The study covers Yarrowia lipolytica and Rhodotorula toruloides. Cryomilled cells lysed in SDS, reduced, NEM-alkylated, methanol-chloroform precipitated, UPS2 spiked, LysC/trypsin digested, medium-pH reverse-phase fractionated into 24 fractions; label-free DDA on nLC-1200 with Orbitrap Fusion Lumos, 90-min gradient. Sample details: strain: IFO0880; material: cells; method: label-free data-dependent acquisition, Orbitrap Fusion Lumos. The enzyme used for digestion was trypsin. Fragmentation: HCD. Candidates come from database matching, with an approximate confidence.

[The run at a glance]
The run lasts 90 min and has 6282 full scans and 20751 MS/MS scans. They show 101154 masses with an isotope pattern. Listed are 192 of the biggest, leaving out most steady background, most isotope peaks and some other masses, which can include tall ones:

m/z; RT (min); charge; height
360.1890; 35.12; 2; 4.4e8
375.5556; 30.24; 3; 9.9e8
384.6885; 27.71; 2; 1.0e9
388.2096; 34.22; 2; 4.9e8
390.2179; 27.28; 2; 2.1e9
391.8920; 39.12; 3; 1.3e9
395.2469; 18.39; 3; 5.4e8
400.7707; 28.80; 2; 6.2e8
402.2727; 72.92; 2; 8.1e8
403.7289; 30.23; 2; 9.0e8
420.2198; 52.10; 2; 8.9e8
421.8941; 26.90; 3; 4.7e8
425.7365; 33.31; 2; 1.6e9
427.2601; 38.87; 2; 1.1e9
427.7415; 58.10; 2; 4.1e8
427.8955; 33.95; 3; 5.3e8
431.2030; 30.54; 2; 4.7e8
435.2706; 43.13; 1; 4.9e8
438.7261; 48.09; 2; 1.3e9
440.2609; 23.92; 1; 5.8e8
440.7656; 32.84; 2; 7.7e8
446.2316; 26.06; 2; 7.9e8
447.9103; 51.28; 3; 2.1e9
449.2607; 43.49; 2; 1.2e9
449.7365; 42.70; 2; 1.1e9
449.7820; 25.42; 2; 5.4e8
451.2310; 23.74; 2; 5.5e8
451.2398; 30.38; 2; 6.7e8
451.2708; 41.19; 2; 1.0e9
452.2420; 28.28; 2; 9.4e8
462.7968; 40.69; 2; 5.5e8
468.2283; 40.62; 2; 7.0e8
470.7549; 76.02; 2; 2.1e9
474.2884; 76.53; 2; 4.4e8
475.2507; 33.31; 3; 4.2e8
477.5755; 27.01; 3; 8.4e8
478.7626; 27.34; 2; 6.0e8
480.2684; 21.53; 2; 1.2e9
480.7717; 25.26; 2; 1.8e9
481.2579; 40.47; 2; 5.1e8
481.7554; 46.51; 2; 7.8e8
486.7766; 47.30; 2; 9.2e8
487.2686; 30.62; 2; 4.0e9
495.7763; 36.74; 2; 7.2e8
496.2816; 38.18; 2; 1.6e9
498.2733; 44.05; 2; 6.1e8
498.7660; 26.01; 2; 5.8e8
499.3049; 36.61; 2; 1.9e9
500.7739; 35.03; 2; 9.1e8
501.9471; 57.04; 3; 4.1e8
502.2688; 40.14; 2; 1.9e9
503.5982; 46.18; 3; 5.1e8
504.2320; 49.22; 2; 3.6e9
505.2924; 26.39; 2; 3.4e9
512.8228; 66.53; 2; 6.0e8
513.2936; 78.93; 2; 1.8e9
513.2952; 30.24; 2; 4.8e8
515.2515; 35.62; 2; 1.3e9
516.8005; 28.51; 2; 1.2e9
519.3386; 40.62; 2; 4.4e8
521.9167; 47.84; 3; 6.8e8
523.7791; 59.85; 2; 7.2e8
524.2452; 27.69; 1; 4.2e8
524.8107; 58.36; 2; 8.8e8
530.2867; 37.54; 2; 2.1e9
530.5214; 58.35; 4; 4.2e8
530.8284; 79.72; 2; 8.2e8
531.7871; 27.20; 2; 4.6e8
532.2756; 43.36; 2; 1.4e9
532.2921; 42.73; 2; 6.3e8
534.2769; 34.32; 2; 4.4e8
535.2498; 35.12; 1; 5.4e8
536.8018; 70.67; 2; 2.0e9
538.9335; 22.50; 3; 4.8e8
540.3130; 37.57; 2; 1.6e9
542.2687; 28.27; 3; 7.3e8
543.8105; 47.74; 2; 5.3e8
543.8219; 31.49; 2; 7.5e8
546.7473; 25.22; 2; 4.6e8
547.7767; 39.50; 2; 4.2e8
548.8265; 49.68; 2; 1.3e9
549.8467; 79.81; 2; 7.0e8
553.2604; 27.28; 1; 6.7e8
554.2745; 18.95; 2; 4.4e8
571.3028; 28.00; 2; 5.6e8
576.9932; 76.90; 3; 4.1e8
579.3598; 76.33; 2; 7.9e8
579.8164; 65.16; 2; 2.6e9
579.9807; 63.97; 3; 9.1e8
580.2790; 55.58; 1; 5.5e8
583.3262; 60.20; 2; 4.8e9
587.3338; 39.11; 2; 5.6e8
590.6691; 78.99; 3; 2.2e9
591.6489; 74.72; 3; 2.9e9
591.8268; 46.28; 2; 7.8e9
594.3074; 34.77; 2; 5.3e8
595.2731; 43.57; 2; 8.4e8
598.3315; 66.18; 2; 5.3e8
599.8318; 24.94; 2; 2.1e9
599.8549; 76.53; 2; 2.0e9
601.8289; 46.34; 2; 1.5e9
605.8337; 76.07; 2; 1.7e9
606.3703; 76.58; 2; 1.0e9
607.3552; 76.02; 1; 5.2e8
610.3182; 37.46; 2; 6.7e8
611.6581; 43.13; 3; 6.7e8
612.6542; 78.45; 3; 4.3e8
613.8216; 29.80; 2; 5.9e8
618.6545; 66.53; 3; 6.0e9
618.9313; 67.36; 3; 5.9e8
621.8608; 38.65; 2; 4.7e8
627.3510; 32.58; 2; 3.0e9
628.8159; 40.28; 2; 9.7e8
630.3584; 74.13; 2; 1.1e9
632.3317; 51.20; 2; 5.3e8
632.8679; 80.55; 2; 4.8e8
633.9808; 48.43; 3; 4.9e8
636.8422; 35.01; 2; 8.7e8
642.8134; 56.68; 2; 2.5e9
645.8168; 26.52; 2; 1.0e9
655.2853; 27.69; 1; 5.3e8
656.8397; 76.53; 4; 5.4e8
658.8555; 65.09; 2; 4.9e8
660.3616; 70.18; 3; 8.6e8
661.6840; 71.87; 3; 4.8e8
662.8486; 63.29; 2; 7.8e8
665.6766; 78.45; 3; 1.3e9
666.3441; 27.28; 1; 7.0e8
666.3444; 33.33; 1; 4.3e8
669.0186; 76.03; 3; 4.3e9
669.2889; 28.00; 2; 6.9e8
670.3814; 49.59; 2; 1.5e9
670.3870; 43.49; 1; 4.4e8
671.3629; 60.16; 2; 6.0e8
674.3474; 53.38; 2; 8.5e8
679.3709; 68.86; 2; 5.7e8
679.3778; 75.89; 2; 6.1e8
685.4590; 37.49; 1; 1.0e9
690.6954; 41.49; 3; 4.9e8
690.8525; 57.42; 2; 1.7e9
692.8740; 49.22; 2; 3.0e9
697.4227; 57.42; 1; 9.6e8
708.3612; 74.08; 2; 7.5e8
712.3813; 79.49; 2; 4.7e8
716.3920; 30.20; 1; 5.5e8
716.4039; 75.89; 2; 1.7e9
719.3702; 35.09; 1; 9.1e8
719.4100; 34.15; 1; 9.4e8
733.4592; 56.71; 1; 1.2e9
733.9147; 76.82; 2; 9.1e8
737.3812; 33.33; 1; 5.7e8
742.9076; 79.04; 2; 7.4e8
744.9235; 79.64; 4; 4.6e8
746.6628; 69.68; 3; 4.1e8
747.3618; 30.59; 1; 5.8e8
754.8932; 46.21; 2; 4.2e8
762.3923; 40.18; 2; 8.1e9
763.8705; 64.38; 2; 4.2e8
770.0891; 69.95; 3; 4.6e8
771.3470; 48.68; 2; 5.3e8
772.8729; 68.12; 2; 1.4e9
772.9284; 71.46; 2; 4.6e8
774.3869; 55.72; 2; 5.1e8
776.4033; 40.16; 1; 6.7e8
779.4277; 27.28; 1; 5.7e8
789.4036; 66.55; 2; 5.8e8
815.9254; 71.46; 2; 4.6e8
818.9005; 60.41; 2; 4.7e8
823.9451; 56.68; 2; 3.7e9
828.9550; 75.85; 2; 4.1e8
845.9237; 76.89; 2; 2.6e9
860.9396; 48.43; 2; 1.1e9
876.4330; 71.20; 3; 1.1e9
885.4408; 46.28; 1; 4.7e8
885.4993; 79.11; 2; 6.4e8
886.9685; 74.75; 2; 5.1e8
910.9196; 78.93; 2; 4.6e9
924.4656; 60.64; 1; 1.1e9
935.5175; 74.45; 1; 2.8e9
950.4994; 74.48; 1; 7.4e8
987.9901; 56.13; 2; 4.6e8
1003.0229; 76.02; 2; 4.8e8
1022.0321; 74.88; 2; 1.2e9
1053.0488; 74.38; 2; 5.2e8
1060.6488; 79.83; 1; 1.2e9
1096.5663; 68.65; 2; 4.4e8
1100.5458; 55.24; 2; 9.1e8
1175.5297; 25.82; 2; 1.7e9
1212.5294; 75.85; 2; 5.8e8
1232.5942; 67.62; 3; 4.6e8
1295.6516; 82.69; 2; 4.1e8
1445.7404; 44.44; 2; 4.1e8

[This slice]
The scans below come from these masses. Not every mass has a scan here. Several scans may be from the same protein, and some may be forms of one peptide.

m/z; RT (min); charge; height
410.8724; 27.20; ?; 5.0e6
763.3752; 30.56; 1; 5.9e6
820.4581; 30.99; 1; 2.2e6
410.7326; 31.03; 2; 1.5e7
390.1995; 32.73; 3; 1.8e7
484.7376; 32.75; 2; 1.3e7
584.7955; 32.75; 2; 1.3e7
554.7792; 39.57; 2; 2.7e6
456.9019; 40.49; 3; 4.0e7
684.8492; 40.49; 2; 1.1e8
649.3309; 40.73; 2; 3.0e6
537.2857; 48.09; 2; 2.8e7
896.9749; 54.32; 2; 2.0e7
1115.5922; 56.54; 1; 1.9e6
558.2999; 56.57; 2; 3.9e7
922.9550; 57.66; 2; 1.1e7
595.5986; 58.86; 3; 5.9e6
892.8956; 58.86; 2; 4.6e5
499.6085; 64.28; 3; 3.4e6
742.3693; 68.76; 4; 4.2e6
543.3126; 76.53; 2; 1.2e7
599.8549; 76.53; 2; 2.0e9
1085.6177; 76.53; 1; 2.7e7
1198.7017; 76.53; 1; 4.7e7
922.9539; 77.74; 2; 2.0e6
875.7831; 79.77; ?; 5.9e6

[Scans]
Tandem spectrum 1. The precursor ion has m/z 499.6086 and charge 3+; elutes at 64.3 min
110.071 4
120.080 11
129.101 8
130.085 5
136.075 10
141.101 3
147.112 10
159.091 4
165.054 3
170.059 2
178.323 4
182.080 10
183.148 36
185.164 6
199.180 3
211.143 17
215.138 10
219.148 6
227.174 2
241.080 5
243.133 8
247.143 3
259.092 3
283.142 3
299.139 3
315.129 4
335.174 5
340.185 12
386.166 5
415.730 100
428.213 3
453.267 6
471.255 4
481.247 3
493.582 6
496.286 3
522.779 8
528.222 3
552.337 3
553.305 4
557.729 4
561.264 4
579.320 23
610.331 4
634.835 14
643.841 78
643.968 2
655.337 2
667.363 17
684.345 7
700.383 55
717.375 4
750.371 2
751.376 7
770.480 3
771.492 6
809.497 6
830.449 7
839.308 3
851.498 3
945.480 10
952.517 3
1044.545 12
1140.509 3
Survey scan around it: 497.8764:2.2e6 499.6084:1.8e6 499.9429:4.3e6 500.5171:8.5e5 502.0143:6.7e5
Fragment ions: 147.112 [y1]; 335.174 [y3]; 561.264 [y5]; 717.375 [y6]; 830.449 [y7]; 415.730 [y7++]; 945.480 [y8]; 1044.545 [y9]; 522.779 [y9++]; 579.320 [y10++]; 643.841 [y11++]; 700.383 [y12++]; 211.143 [b2]; 340.185 [b3]; 453.267 [b4]; 552.337 [b5]; 667.363 [b6]; 610.331 [b11++]; 129.101 [y1-H2O]; 130.085 [y1-NH3]; 634.835 [y11-H2O++]; 183.148 [a2]; 215.138 [internal-LE-CO]; 243.133 [internal-LE]; 496.286 [internal-LRPE]
Suggested sequence: PLEIVDLRPEGMK
Est. probability: 99%
Other candidates: n/a

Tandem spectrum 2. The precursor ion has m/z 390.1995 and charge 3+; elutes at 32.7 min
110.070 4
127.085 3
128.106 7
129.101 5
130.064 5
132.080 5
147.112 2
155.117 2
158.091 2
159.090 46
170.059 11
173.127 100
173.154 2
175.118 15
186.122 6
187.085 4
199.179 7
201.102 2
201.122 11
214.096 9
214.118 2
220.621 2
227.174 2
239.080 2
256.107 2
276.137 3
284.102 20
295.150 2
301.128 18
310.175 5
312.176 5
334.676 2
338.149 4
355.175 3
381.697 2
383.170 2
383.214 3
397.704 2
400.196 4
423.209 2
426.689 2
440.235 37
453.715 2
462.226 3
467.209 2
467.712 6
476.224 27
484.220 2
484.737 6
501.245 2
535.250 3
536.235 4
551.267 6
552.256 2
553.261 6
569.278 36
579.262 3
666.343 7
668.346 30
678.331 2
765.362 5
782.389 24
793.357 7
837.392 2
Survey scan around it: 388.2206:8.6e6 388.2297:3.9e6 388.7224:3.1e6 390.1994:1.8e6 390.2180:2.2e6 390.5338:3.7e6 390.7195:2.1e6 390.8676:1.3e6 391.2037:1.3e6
Fragment ions: 175.118 [y1]; 312.176 [y2]; 383.214 [y3]; 440.235 [y4]; 220.621 [y4++]; 569.278 [y5]; 668.346 [y6]; 334.676 [y6++]; 782.389 [y7]; 484.737 [y8++]; 201.122 [b2]; 501.245 [b4]; 158.091 [y1-NH3]; 295.150 [y2-NH3]; 423.209 [y4-NH3]; 551.267 [y5-H2O]; 552.256 [y5-NH3]; 276.137 [y5-H2O++]; 765.362 [y7-NH3]; 476.224 [y8-NH3++]; 484.220 [b4-NH3]; 173.127 [a2]; 186.122 [internal-NV-CO]; 214.118 [internal-NV]; 301.128 [internal-WN]; 400.196 [internal-VWN]; 110.070 [imm H]; 159.090 [imm W]
Suggested sequence: TVWNVEGAHR
Est. probability: 99%
Other candidates: n/a

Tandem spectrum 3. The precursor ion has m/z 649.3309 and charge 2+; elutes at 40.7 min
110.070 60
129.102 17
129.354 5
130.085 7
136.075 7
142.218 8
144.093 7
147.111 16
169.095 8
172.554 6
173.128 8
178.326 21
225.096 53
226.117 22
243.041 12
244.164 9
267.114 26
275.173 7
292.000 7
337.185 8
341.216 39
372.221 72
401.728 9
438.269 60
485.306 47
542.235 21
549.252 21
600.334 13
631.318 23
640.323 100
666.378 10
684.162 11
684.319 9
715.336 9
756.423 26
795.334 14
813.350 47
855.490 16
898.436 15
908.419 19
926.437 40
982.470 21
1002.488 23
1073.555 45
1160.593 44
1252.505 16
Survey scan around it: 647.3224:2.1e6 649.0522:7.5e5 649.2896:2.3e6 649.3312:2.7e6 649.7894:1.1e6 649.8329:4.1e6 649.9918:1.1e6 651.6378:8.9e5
Fragment ions: 147.111 [y1]; 275.173 [y2]; 372.221 [y3]; 485.306 [y4]; 600.334 [y5]; 756.423 [y7]; 855.490 [y8]; 1073.555 [y10]; 1160.593 [y11]; 225.096 [b2]; 542.235 [b5]; 813.350 [b8]; 926.437 [b9]; 129.102 [y1-H2O]; 130.085 [y1-NH3]; 795.334 [b8-H2O]; 908.419 [b9-H2O]; 898.436 [a9]; 640.323 [parent-H2O++]; 226.117 [internal-PQ]; 110.070 [imm H]
Suggested sequence: HSSMVGVDLPQK
Est. probability: 99%
Other candidates: n/a

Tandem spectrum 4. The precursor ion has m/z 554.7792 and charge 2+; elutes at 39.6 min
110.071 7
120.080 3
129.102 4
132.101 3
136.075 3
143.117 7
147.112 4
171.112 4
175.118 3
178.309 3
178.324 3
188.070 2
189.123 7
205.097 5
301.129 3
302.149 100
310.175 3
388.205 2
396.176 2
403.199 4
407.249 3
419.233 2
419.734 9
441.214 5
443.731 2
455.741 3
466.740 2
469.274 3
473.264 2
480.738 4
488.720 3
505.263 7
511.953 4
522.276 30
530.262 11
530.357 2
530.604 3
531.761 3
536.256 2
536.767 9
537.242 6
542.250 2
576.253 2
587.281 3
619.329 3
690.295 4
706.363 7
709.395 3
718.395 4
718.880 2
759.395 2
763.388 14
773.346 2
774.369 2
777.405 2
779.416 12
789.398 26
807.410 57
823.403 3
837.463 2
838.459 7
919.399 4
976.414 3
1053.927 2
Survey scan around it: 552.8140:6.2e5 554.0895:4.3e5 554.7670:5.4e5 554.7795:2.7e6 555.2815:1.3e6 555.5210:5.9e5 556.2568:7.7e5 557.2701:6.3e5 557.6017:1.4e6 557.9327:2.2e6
Fragment ions: 205.097 [y1]; 302.149 [y2]; 403.199 [y3]; 587.281 [y5]; 407.249 [b3]; 522.276 [b4]; 619.329 [b5]; 706.363 [b6]; 807.410 [b7]; 789.398 [b7-H2O]; 443.731 [b8-H2O++]; 779.416 [a7]; 110.071 [imm H]
Suggested sequence: RHLDPSTPW
Est. probability: 99%
Other candidates: n/a

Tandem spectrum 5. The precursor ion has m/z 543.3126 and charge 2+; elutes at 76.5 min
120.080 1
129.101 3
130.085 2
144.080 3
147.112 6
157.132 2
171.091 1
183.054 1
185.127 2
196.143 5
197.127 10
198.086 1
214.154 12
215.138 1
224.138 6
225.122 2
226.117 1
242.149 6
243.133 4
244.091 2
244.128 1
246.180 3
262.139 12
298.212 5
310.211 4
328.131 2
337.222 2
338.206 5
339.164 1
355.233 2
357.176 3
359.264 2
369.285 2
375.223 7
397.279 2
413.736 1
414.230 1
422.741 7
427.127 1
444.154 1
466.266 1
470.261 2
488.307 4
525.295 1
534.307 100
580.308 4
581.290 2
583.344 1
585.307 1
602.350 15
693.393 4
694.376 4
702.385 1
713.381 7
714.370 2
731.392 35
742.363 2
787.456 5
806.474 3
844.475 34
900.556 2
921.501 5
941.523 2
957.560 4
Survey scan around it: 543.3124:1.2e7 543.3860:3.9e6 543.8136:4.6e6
Fragment ions: 147.112 [y1]; 262.139 [y2]; 375.223 [y3]; 488.307 [y4]; 602.350 [y5]; 731.392 [y6]; 844.475 [y7]; 422.741 [y7++]; 957.560 [y8]; 242.149 [b2]; 355.233 [b3]; 129.101 [y1-H2O]; 130.085 [y1-NH3]; 244.128 [y2-H2O]; 713.381 [y6-H2O]; 714.370 [y6-NH3]; 413.736 [y7-H2O++]; 414.230 [y7-NH3++]; 224.138 [b2-H2O]; 225.122 [b2-NH3]; 337.222 [b3-H2O]; 338.206 [b3-NH3]; 466.266 [b4-H2O]; 580.308 [b5-H2O]; 581.290 [b5-NH3]; 693.393 [b6-H2O]; 694.376 [b6-NH3]; 806.474 [b7-H2O]; 921.501 [b8-H2O]; 214.154 [a2]; 534.307 [parent-H2O++]; 215.138 [internal-IE-CO]; 243.133 [internal-IE]; 244.091 [internal-EN]; 339.164 [internal-IEN-H2O]; 357.176 [internal-IEN]; 470.261 [internal-LIEN]
Suggested sequence: QLIENLLDK
Est. probability: 99%
Other candidates: n/a

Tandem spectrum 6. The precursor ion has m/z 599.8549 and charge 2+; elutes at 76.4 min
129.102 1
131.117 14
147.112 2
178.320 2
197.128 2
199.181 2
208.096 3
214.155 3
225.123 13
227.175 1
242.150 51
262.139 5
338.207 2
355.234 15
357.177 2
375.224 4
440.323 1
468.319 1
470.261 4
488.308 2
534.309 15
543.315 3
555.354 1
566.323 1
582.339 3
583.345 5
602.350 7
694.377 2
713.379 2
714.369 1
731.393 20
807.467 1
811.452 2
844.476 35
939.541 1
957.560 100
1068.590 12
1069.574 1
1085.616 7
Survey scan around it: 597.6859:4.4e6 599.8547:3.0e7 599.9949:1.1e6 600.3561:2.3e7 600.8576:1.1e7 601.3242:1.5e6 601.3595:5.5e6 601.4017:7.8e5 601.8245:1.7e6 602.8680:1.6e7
Relative to scan 5, the neutral mass is about 113.08 Da heavier. The two peak together, so the shorter may have broken off the longer in the ion source. The peaks in common include that scan's y1, y2, y3, y4, y5, y6, y7 and y8. Shifted by that mass: scan 5's b2 to 355.234 (b3 here), b3 to 468.319 (b4 here).
Fragment ions: 147.112 [y1]; 262.139 [y2]; 375.224 [y3]; 488.308 [y4]; 602.350 [y5]; 731.393 [y6]; 844.476 [y7]; 957.560 [y8]; 1085.616 [y9]; 543.315 [y9++]; 242.150 [b2]; 355.234 [b3]; 468.319 [b4]; 129.102 [y1-H2O]; 713.379 [y6-H2O]; 714.369 [y6-NH3]; 1068.590 [y9-NH3]; 534.309 [y9-H2O++]; 225.123 [b2-NH3]; 338.207 [b3-NH3]; 694.377 [b6-NH3]; 807.467 [b7-NH3]; 214.155 [a2]; 440.323 [a4]; 199.181 [internal-LI-CO]; 227.175 [internal-LI]; 357.177 [internal-IEN]; 470.261 [internal-LIEN]
Suggested sequence: IQLIENLLDK
Est. probability: 99%
Other candidates: n/a

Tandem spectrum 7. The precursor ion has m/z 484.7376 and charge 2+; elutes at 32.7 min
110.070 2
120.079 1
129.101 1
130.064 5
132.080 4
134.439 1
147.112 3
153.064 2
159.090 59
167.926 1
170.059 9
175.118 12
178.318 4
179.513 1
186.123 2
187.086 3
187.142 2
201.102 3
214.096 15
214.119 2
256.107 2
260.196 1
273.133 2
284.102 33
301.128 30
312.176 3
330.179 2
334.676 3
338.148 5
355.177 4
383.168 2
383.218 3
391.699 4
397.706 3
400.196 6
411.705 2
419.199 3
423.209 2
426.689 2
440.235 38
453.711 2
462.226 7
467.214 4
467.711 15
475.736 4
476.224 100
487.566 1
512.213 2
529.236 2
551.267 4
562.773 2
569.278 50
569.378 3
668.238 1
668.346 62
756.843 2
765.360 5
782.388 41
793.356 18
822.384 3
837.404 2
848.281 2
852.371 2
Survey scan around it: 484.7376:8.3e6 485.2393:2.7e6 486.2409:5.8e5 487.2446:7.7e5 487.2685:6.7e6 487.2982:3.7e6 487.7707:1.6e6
Relative to scan 2, the neutral mass is about 200.12 Da lighter. The two peak together, so the shorter may have broken off the longer in the ion source. Shared peaks include scan 2's y1, y2, y3, y4, y5, y6, y6++ and y7. Shifted by that mass: that scan's b4 to 301.128 (b2 here).
Fragment ions: 175.118 [y1]; 312.176 [y2]; 383.218 [y3]; 440.235 [y4]; 569.278 [y5]; 668.346 [y6]; 334.676 [y6++]; 782.388 [y7]; 391.699 [y7++]; 301.128 [b2]; 400.196 [b3]; 529.236 [b4]; 423.209 [y4-NH3]; 551.267 [y5-H2O]; 765.360 [y7-NH3]; 284.102 [b2-NH3]; 383.168 [b3-NH3]; 512.213 [b4-NH3]; 273.133 [a2]; 475.736 [parent-H2O++]; 476.224 [parent-NH3++]; 186.123 [internal-NV-CO]; 214.119 [internal-NV]; 110.070 [imm H]; 159.090 [imm W]
Suggested sequence: WNVEGAHR
Est. probability: 99%
Other candidates: n/a

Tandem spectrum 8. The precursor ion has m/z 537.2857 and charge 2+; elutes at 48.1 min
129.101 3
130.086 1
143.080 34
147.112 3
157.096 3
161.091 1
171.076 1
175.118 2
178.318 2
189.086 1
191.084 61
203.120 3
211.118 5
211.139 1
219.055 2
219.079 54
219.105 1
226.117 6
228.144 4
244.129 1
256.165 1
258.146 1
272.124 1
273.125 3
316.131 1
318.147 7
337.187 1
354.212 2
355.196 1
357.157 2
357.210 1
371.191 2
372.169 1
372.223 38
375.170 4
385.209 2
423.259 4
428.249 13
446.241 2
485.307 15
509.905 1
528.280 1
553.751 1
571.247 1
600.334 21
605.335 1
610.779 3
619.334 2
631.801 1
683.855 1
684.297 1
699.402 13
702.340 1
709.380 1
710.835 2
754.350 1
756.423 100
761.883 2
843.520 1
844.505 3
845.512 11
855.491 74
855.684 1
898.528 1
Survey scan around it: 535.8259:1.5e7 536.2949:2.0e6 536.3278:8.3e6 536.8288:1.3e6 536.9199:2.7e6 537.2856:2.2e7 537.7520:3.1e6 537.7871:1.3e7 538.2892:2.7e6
Relative to scan 3, this peptide measures about 224.09 Da lighter. Recurring here: scan 3's y1, y3, y4, y5, y7 and y8. Moved by the same mass: scan 3's b5 to 318.147 (b3 here), b9 to 702.340 (b7 here).
Fragment ions: 147.112 [y1]; 372.223 [y3]; 485.307 [y4]; 600.334 [y5]; 699.402 [y6]; 756.423 [y7]; 855.491 [y8]; 428.249 [y8++]; 219.079 [b2]; 318.147 [b3]; 375.170 [b4]; 702.340 [b7]; 129.101 [y1-H2O]; 130.086 [y1-NH3]; 258.146 [y2-NH3]; 354.212 [y3-H2O]; 355.196 [y3-NH3]; 357.157 [b4-H2O]; 571.247 [b6-H2O]; 191.084 [a2]; 528.280 [parent-H2O++]; 157.096 [internal-VG]; 226.117 [internal-PQ]; 256.165 [internal-VGV]; 272.124 [internal-GVD]; 371.191 [internal-VGVD]; 385.209 [internal-GVDL]
Suggested sequence: SMVGVDLPQK
Est. probability: 99%
Other candidates: n/a

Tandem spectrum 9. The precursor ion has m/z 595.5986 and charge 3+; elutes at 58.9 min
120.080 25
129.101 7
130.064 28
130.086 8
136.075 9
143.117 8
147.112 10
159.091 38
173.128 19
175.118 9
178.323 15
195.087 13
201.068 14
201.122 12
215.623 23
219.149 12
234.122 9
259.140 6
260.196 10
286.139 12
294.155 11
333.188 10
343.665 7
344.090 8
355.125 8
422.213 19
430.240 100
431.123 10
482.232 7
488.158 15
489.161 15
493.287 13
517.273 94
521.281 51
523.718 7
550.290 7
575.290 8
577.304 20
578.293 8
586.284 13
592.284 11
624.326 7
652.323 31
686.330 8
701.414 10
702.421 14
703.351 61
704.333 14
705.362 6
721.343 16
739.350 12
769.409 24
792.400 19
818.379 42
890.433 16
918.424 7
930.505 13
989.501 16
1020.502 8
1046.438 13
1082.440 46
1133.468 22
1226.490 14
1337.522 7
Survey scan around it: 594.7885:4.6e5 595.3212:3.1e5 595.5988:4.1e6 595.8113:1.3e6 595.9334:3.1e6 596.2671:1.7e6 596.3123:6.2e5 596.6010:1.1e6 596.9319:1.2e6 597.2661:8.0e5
Fragment ions: 175.118 [y1]; 333.188 [y3]; 430.240 [y4]; 215.623 [y4++]; 517.273 [y5]; 259.140 [y5++]; 703.351 [y6]; 818.379 [y7]; 1046.438 [y8]; 523.718 [y8++]; 1133.468 [y9]; 195.087 [b2]; 294.155 [b3]; 422.213 [b5]; 521.281 [b6]; 652.323 [b7]; 739.350 [b8]; 1082.440 [b10]; 686.330 [y6-NH3]; 343.665 [y6-NH3++]; 721.343 [b8-H2O]; 493.287 [a6]; 624.326 [a7]; 286.139 [internal-SPT]; 344.090 [internal-C(nem)D]; 431.123 [internal-SC(nem)D]; 159.091 [imm W]
Suggested sequence: GHVGAVMSC(nem)DWSPTGR
Est. probability: 99%
Other candidates: n/a

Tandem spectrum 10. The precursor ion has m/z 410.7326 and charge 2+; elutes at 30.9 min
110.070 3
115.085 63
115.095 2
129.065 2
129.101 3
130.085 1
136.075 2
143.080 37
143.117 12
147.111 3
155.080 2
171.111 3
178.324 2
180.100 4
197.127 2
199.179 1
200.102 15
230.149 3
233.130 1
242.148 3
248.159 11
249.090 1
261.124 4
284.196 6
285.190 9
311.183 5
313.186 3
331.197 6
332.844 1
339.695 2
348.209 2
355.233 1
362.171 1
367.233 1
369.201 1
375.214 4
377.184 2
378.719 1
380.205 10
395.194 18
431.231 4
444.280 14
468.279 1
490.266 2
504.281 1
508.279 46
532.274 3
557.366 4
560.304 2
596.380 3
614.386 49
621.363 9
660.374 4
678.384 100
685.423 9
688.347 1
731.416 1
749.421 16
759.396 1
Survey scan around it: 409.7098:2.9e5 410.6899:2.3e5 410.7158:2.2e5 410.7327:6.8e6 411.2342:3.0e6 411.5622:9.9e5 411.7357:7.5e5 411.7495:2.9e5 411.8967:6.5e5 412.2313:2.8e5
Fragment ions: 147.111 [y1]; 248.159 [y2]; 395.194 [y3]; 508.279 [y4]; 621.363 [y5]; 311.183 [y5++]; 678.384 [y6]; 339.695 [y6++]; 749.421 [y7]; 375.214 [y7++]; 143.080 [b2]; 200.102 [b3]; 313.186 [b4]; 129.101 [y1-H2O]; 130.085 [y1-NH3]; 230.149 [y2-H2O]; 331.197 [y3-CH4SO]; 377.184 [y3-H2O]; 444.280 [y4-CH4SO]; 490.266 [y4-H2O]; 557.366 [y5-CH4SO]; 614.386 [y6-CH4SO]; 660.374 [y6-H2O]; 685.423 [y7-CH4SO]; 731.416 [y7-H2O]; 115.085 [a2]; 285.190 [a4]; 129.065 [internal-AG]; 143.117 [internal-GL-CO]; 171.111 [internal-GL]; 233.130 [internal-LM(ox)-CO]; 242.148 [internal-AGL]; 249.090 [internal-M(ox)T]; 261.124 [internal-LM(ox)]; 284.196 [internal-GLL]; 355.233 [internal-AGLL]; 362.171 [internal-LM(ox)T]; 431.231 [internal-GLLM(ox)]
Suggested sequence: AAGLLM(ox)TK
Est. probability: 99%
Other candidates: n/a

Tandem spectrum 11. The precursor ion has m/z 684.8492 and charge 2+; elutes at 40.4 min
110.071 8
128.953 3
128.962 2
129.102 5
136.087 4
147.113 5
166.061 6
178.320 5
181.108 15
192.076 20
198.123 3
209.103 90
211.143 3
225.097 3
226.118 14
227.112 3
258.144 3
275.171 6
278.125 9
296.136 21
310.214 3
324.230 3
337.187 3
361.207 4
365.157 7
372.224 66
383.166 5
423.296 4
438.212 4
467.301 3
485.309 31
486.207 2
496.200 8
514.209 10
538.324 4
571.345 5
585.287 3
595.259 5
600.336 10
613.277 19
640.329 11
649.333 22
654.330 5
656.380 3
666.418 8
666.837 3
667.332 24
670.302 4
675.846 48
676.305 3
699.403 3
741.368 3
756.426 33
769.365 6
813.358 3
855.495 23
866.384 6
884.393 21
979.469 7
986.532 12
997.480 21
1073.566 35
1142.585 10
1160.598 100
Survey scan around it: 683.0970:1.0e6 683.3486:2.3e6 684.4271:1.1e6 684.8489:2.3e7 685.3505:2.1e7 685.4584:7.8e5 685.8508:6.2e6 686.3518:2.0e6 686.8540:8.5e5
Against scan 3, this peptide measures about 71.04 Da heavier. Shared peaks include that scan's y2, y3, y4, y5, y7, y8, y10 and y11. Shifted by that mass: that scan's b2 to 296.136 (b3 here), b5 to 613.277 (b6 here), b8 to 884.393 (b9 here), b9 to 997.480 (b10 here).
Fragment ions: 147.113 [y1]; 275.171 [y2]; 372.224 [y3]; 485.309 [y4]; 600.336 [y5]; 699.403 [y6]; 756.426 [y7]; 855.495 [y8]; 986.532 [y9]; 1073.566 [y10]; 1160.598 [y11]; 649.333 [y12++]; 209.103 [b2]; 296.136 [b3]; 383.166 [b4]; 514.209 [b5]; 613.277 [b6]; 670.302 [b7]; 769.365 [b8]; 884.393 [b9]; 997.480 [b10]; 129.102 [y1-H2O]; 258.144 [y2-NH3]; 467.301 [y4-H2O]; 1142.585 [y11-H2O]; 640.329 [y12-H2O++]; 278.125 [b3-H2O]; 365.157 [b4-H2O]; 496.200 [b5-H2O]; 595.259 [b6-H2O]; 866.384 [b9-H2O]; 979.469 [b10-H2O]; 181.108 [a2]; 741.368 [a8]; 675.846 [parent-H2O++]; 198.123 [internal-PQ-CO]; 211.143 [internal-LP]; 225.097 [internal-HS]; 226.118 [internal-PQ]; 110.071 [imm H]
Suggested sequence: AHSSMVGVDLPQK
Est. probability: 99%
Other candidates: n/a

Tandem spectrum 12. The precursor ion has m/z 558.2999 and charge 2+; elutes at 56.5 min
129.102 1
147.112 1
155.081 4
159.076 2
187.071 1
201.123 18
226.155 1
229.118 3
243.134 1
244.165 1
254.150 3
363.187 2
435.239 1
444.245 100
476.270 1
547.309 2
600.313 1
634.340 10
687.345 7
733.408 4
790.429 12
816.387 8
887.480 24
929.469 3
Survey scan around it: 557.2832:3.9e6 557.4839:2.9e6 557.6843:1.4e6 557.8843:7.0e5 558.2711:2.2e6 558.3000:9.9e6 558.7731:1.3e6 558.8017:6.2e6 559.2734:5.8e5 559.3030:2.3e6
Fragment ions: 147.112 [y1]; 363.187 [y3]; 476.270 [y4]; 547.309 [y5]; 634.340 [y6]; 733.408 [y7]; 790.429 [y8]; 887.480 [y9]; 444.245 [y9++]; 229.118 [b2]; 129.102 [y1-H2O]; 435.239 [y9-H2O++]; 201.123 [a2]; 155.081 [internal-PG]; 159.076 [internal-SA]; 254.150 [internal-PGV]
Suggested sequence: DLPGVSALSEK
Est. probability: 99%
Other candidates: n/a

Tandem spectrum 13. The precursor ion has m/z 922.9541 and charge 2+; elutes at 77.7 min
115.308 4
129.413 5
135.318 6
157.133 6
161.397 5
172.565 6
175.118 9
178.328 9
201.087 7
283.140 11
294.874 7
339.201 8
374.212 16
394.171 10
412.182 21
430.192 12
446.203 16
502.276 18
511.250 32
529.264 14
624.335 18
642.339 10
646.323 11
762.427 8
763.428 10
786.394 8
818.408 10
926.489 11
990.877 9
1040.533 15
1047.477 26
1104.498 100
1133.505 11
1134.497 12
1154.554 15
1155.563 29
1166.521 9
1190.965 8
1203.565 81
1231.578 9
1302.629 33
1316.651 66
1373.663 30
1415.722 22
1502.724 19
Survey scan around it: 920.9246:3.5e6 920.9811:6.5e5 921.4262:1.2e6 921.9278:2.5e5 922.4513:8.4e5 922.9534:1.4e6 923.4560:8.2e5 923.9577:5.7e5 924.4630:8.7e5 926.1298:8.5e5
Fragment ions: 446.203 [y3]; 646.323 [y5]; 818.408 [y7]; 1047.477 [y10]; 1104.498 [y11]; 1203.565 [y12]; 1316.651 [y13]; 1415.722 [y14]; 201.087 [b2]; 430.192 [b5]; 529.264 [b6]; 412.182 [b5-H2O]; 511.250 [b6-H2O]; 624.335 [b7-H2O]
Suggested sequence: EAGATVIVGGGDTATVC(nem)AK
Est. probability: 99%
Other candidates: n/a

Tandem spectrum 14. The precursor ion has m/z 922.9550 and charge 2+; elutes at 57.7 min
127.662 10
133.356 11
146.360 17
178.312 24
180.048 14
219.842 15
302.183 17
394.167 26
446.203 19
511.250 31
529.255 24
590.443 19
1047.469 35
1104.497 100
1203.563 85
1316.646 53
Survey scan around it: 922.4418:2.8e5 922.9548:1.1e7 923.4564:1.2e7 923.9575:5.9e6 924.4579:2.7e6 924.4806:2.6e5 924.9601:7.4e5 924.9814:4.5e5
The same precursor as scan 13, but 20 min earlier. Shared peaks include scan 13's b6, y3, y10, y11, y12 and y13.
Fragment ions: 446.203 [y3]; 1047.469 [y10]; 1104.497 [y11]; 1203.563 [y12]; 1316.646 [y13]; 529.255 [b6]; 511.250 [b6-H2O]
Suggested sequence: EAGATVIVGGGDTATVC(nem)AK
Est. probability: 90%
Other candidates: n/a

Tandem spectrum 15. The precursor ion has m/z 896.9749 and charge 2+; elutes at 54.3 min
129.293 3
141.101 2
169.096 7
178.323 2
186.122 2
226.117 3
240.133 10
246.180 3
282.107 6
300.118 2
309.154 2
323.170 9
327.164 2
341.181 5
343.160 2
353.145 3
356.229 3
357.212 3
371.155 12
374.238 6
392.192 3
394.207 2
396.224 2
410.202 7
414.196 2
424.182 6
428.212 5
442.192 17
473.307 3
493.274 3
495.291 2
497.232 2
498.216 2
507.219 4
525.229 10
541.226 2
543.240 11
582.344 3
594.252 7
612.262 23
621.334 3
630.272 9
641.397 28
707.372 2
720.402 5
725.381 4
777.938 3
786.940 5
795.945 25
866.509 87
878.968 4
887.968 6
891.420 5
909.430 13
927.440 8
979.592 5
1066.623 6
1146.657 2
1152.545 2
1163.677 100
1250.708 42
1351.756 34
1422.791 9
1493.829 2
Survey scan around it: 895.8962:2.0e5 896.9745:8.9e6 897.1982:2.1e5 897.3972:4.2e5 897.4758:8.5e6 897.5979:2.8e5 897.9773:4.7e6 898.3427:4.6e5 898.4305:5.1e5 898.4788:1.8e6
Fragment ions: 246.180 [y2]; 374.238 [y3]; 473.307 [y4]; 641.397 [y6]; 866.509 [y8]; 979.592 [y9]; 1066.623 [y10]; 1163.677 [y11]; 582.344 [y11++]; 1250.708 [y12]; 1351.756 [y13]; 1422.791 [y14]; 1493.829 [y15]; 795.945 [y16++]; 300.118 [b3]; 371.155 [b4]; 442.192 [b5]; 543.240 [b6]; 630.272 [b7]; 927.440 [b10]; 1152.545 [b12]; 356.229 [y3-H2O]; 357.212 [y3-NH3]; 1146.657 [y11-NH3]; 786.940 [y16-H2O++]; 282.107 [b3-H2O]; 353.145 [b4-H2O]; 424.182 [b5-H2O]; 525.229 [b6-H2O]; 612.262 [b7-H2O]; 909.430 [b10-H2O]; 343.160 [a4]; 414.196 [a5]; 887.968 [parent-H2O++]; 141.101 [internal-PA-CO]; 169.096 [internal-PA]; 226.117 [internal-PQ]; 240.133 [internal-PAA]; 323.170 [internal-PQP]; 327.164 [internal-SPAA]; 341.181 [internal-PAAT]; 394.207 [internal-PQPA]; 396.224 [internal-QPAV]; 428.212 [internal-PAATS]; 493.274 [internal-PQPAV]; 495.291 [internal-PAVQV]; 621.334 [internal-PQPAVQ]
Suggested sequence: DSPAATSPSIPQPAVQVK
Est. probability: 99%
Other candidates: n/a

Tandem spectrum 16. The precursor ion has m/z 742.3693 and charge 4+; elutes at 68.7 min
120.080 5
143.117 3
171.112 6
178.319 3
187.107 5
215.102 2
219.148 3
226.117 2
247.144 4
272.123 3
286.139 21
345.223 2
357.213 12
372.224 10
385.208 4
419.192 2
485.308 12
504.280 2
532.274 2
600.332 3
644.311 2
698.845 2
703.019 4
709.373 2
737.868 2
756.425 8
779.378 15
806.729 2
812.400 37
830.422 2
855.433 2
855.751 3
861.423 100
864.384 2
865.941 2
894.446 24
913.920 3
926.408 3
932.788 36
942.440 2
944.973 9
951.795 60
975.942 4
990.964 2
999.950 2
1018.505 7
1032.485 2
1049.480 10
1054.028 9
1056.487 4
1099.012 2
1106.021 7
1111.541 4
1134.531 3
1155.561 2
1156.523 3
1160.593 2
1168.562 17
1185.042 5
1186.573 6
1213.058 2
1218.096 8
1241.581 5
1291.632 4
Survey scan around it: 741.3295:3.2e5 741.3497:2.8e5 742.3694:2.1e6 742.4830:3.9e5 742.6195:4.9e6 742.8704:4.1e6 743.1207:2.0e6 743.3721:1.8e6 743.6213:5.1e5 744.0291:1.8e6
Fragment ions: 372.224 [y3]; 485.308 [y4]; 600.332 [y5]; 756.425 [y7]; 830.422 [y15++]; 865.941 [y16++]; 944.973 [y18++]; 1018.505 [y19++]; 1054.028 [y20++]; 703.019 [y20+++]; 1111.541 [y21++]; 1168.562 [y22++]; 779.378 [y22+++]; 1218.096 [y23++]; 812.400 [y23+++]; 1291.632 [y24++]; 861.423 [y24+++]; 894.446 [y25+++]; 932.788 [y26+++]; 951.795 [y27+++]; 171.112 [b2]; 286.139 [b3]; 385.208 [b4]; 532.274 [b5]; 1056.487 [b20++]; 1106.021 [b21++]; 1134.531 [b22++]; 1241.581 [b24++]; 143.117 [a2]; 357.213 [a4]; 504.280 [a5]; 737.868 [parent-H2O++++]; 187.107 [internal-DV-CO]; 215.102 [internal-DV]; 219.148 [internal-VF-CO]; 226.117 [internal-PQ]; 247.144 [internal-VF]; 272.123 [internal-GDV]; 419.192 [internal-GDVF]; 120.080 [imm F]
Suggested sequence: LGDVFVNDAFGTAHRAHS(-h2o)SM(ox)VGVDLPQK
Est. probability: 25%
Other candidates: LGDVFVNDAFGTAHRAHSS(-h2o)M(ox)VGVDLPQK, 25%; LGDVFVNDAFGTAHRAH(ox)S(-h2o)SMVGVDLPQK, 20%; LGDVFVNDAFGTAH(ox)RAHS(-h2o)SMVGVDLPQK, 20%

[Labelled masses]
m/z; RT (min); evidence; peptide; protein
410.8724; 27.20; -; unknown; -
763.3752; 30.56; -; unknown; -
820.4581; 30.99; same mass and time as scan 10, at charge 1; AAGLLM(ox)TK; Phosphoglycerate kinase (A0A061BI85)
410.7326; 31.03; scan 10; AAGLLM(ox)TK; Phosphoglycerate kinase (A0A061BI85)
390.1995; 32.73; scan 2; TVWNVEGAHR; DDB1- and CUL4-associated factor 13 (A0A0K3CGC4)
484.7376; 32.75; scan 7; WNVEGAHR; DDB1- and CUL4-associated factor 13 (A0A0K3CGC4)
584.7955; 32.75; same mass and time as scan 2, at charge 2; TVWNVEGAHR; DDB1- and CUL4-associated factor 13 (A0A0K3CGC4)
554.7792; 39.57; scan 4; RHLDPSTPW; Coronin (A0A0K3CBL6)
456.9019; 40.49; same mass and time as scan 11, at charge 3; AHSSMVGVDLPQK; Phosphoglycerate kinase (A0A061BI85)
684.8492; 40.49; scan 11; AHSSMVGVDLPQK; Phosphoglycerate kinase (A0A061BI85)
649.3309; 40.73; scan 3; HSSMVGVDLPQK; Phosphoglycerate kinase (A0A061BI85)
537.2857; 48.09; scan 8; SMVGVDLPQK; Phosphoglycerate kinase (A0A061BI85)
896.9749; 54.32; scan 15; DSPAATSPSIPQPAVQVK; Coronin (A0A0K3CBL6)
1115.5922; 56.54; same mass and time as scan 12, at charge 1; DLPGVSALSEK; Phosphoglycerate kinase (A0A061BI85)
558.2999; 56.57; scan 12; DLPGVSALSEK; Phosphoglycerate kinase (A0A061BI85)
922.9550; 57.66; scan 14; EAGATVIVGGGDTATVC(nem)AK; Phosphoglycerate kinase (A0A061BI85)
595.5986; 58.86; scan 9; GHVGAVMSC(nem)DWSPTGR; DDB1- and CUL4-associated factor 13 (A0A0K3CGC4)
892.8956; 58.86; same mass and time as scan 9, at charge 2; GHVGAVMSC(nem)DWSPTGR; DDB1- and CUL4-associated factor 13 (A0A0K3CGC4)
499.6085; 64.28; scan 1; PLEIVDLRPEGMK; Coronin (A0A0K3CBL6)
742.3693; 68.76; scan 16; LGDVFVNDAFGTAHRAHS(-h2o)SM(ox)VGVDLPQK (site uncertain); Phosphoglycerate kinase (A0A061BI85)
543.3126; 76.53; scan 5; QLIENLLDK; Phosphoglycerate kinase (A0A061BI85)
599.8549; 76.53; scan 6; IQLIENLLDK; Phosphoglycerate kinase (A0A061BI85)
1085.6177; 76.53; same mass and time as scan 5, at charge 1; QLIENLLDK; Phosphoglycerate kinase (A0A061BI85)
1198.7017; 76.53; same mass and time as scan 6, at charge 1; IQLIENLLDK; Phosphoglycerate kinase (A0A061BI85)
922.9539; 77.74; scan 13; EAGATVIVGGGDTATVC(nem)AK; Phosphoglycerate kinase (A0A061BI85)
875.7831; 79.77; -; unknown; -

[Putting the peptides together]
- Scans 1, 4 and 15: 3 peptides of Coronin (FGENESH: predicted gene_3.247, A0A0K3CBL6). These scans cover residues 656-664, 687-704 and 1215-1227 of its 1709 residues.
- Scans 2, 7 and 9: 3 peptides of DDB1- and CUL4-associated factor 13 (FGENESH: predicted gene_6.358, A0A0K3CGC4). These scans cover residues 118-127 and 363-378 of its 532 residues.
- Scans 3, 5, 6, 8, 10, 11, 12, 13, 14 and 16: 9 peptides of Phosphoglycerate kinase (FGENESH: predicted gene_8.31, A0A061BI85). These scans cover residues 160-195, 224-233, 367-385 and 410-420 of its 421 residues.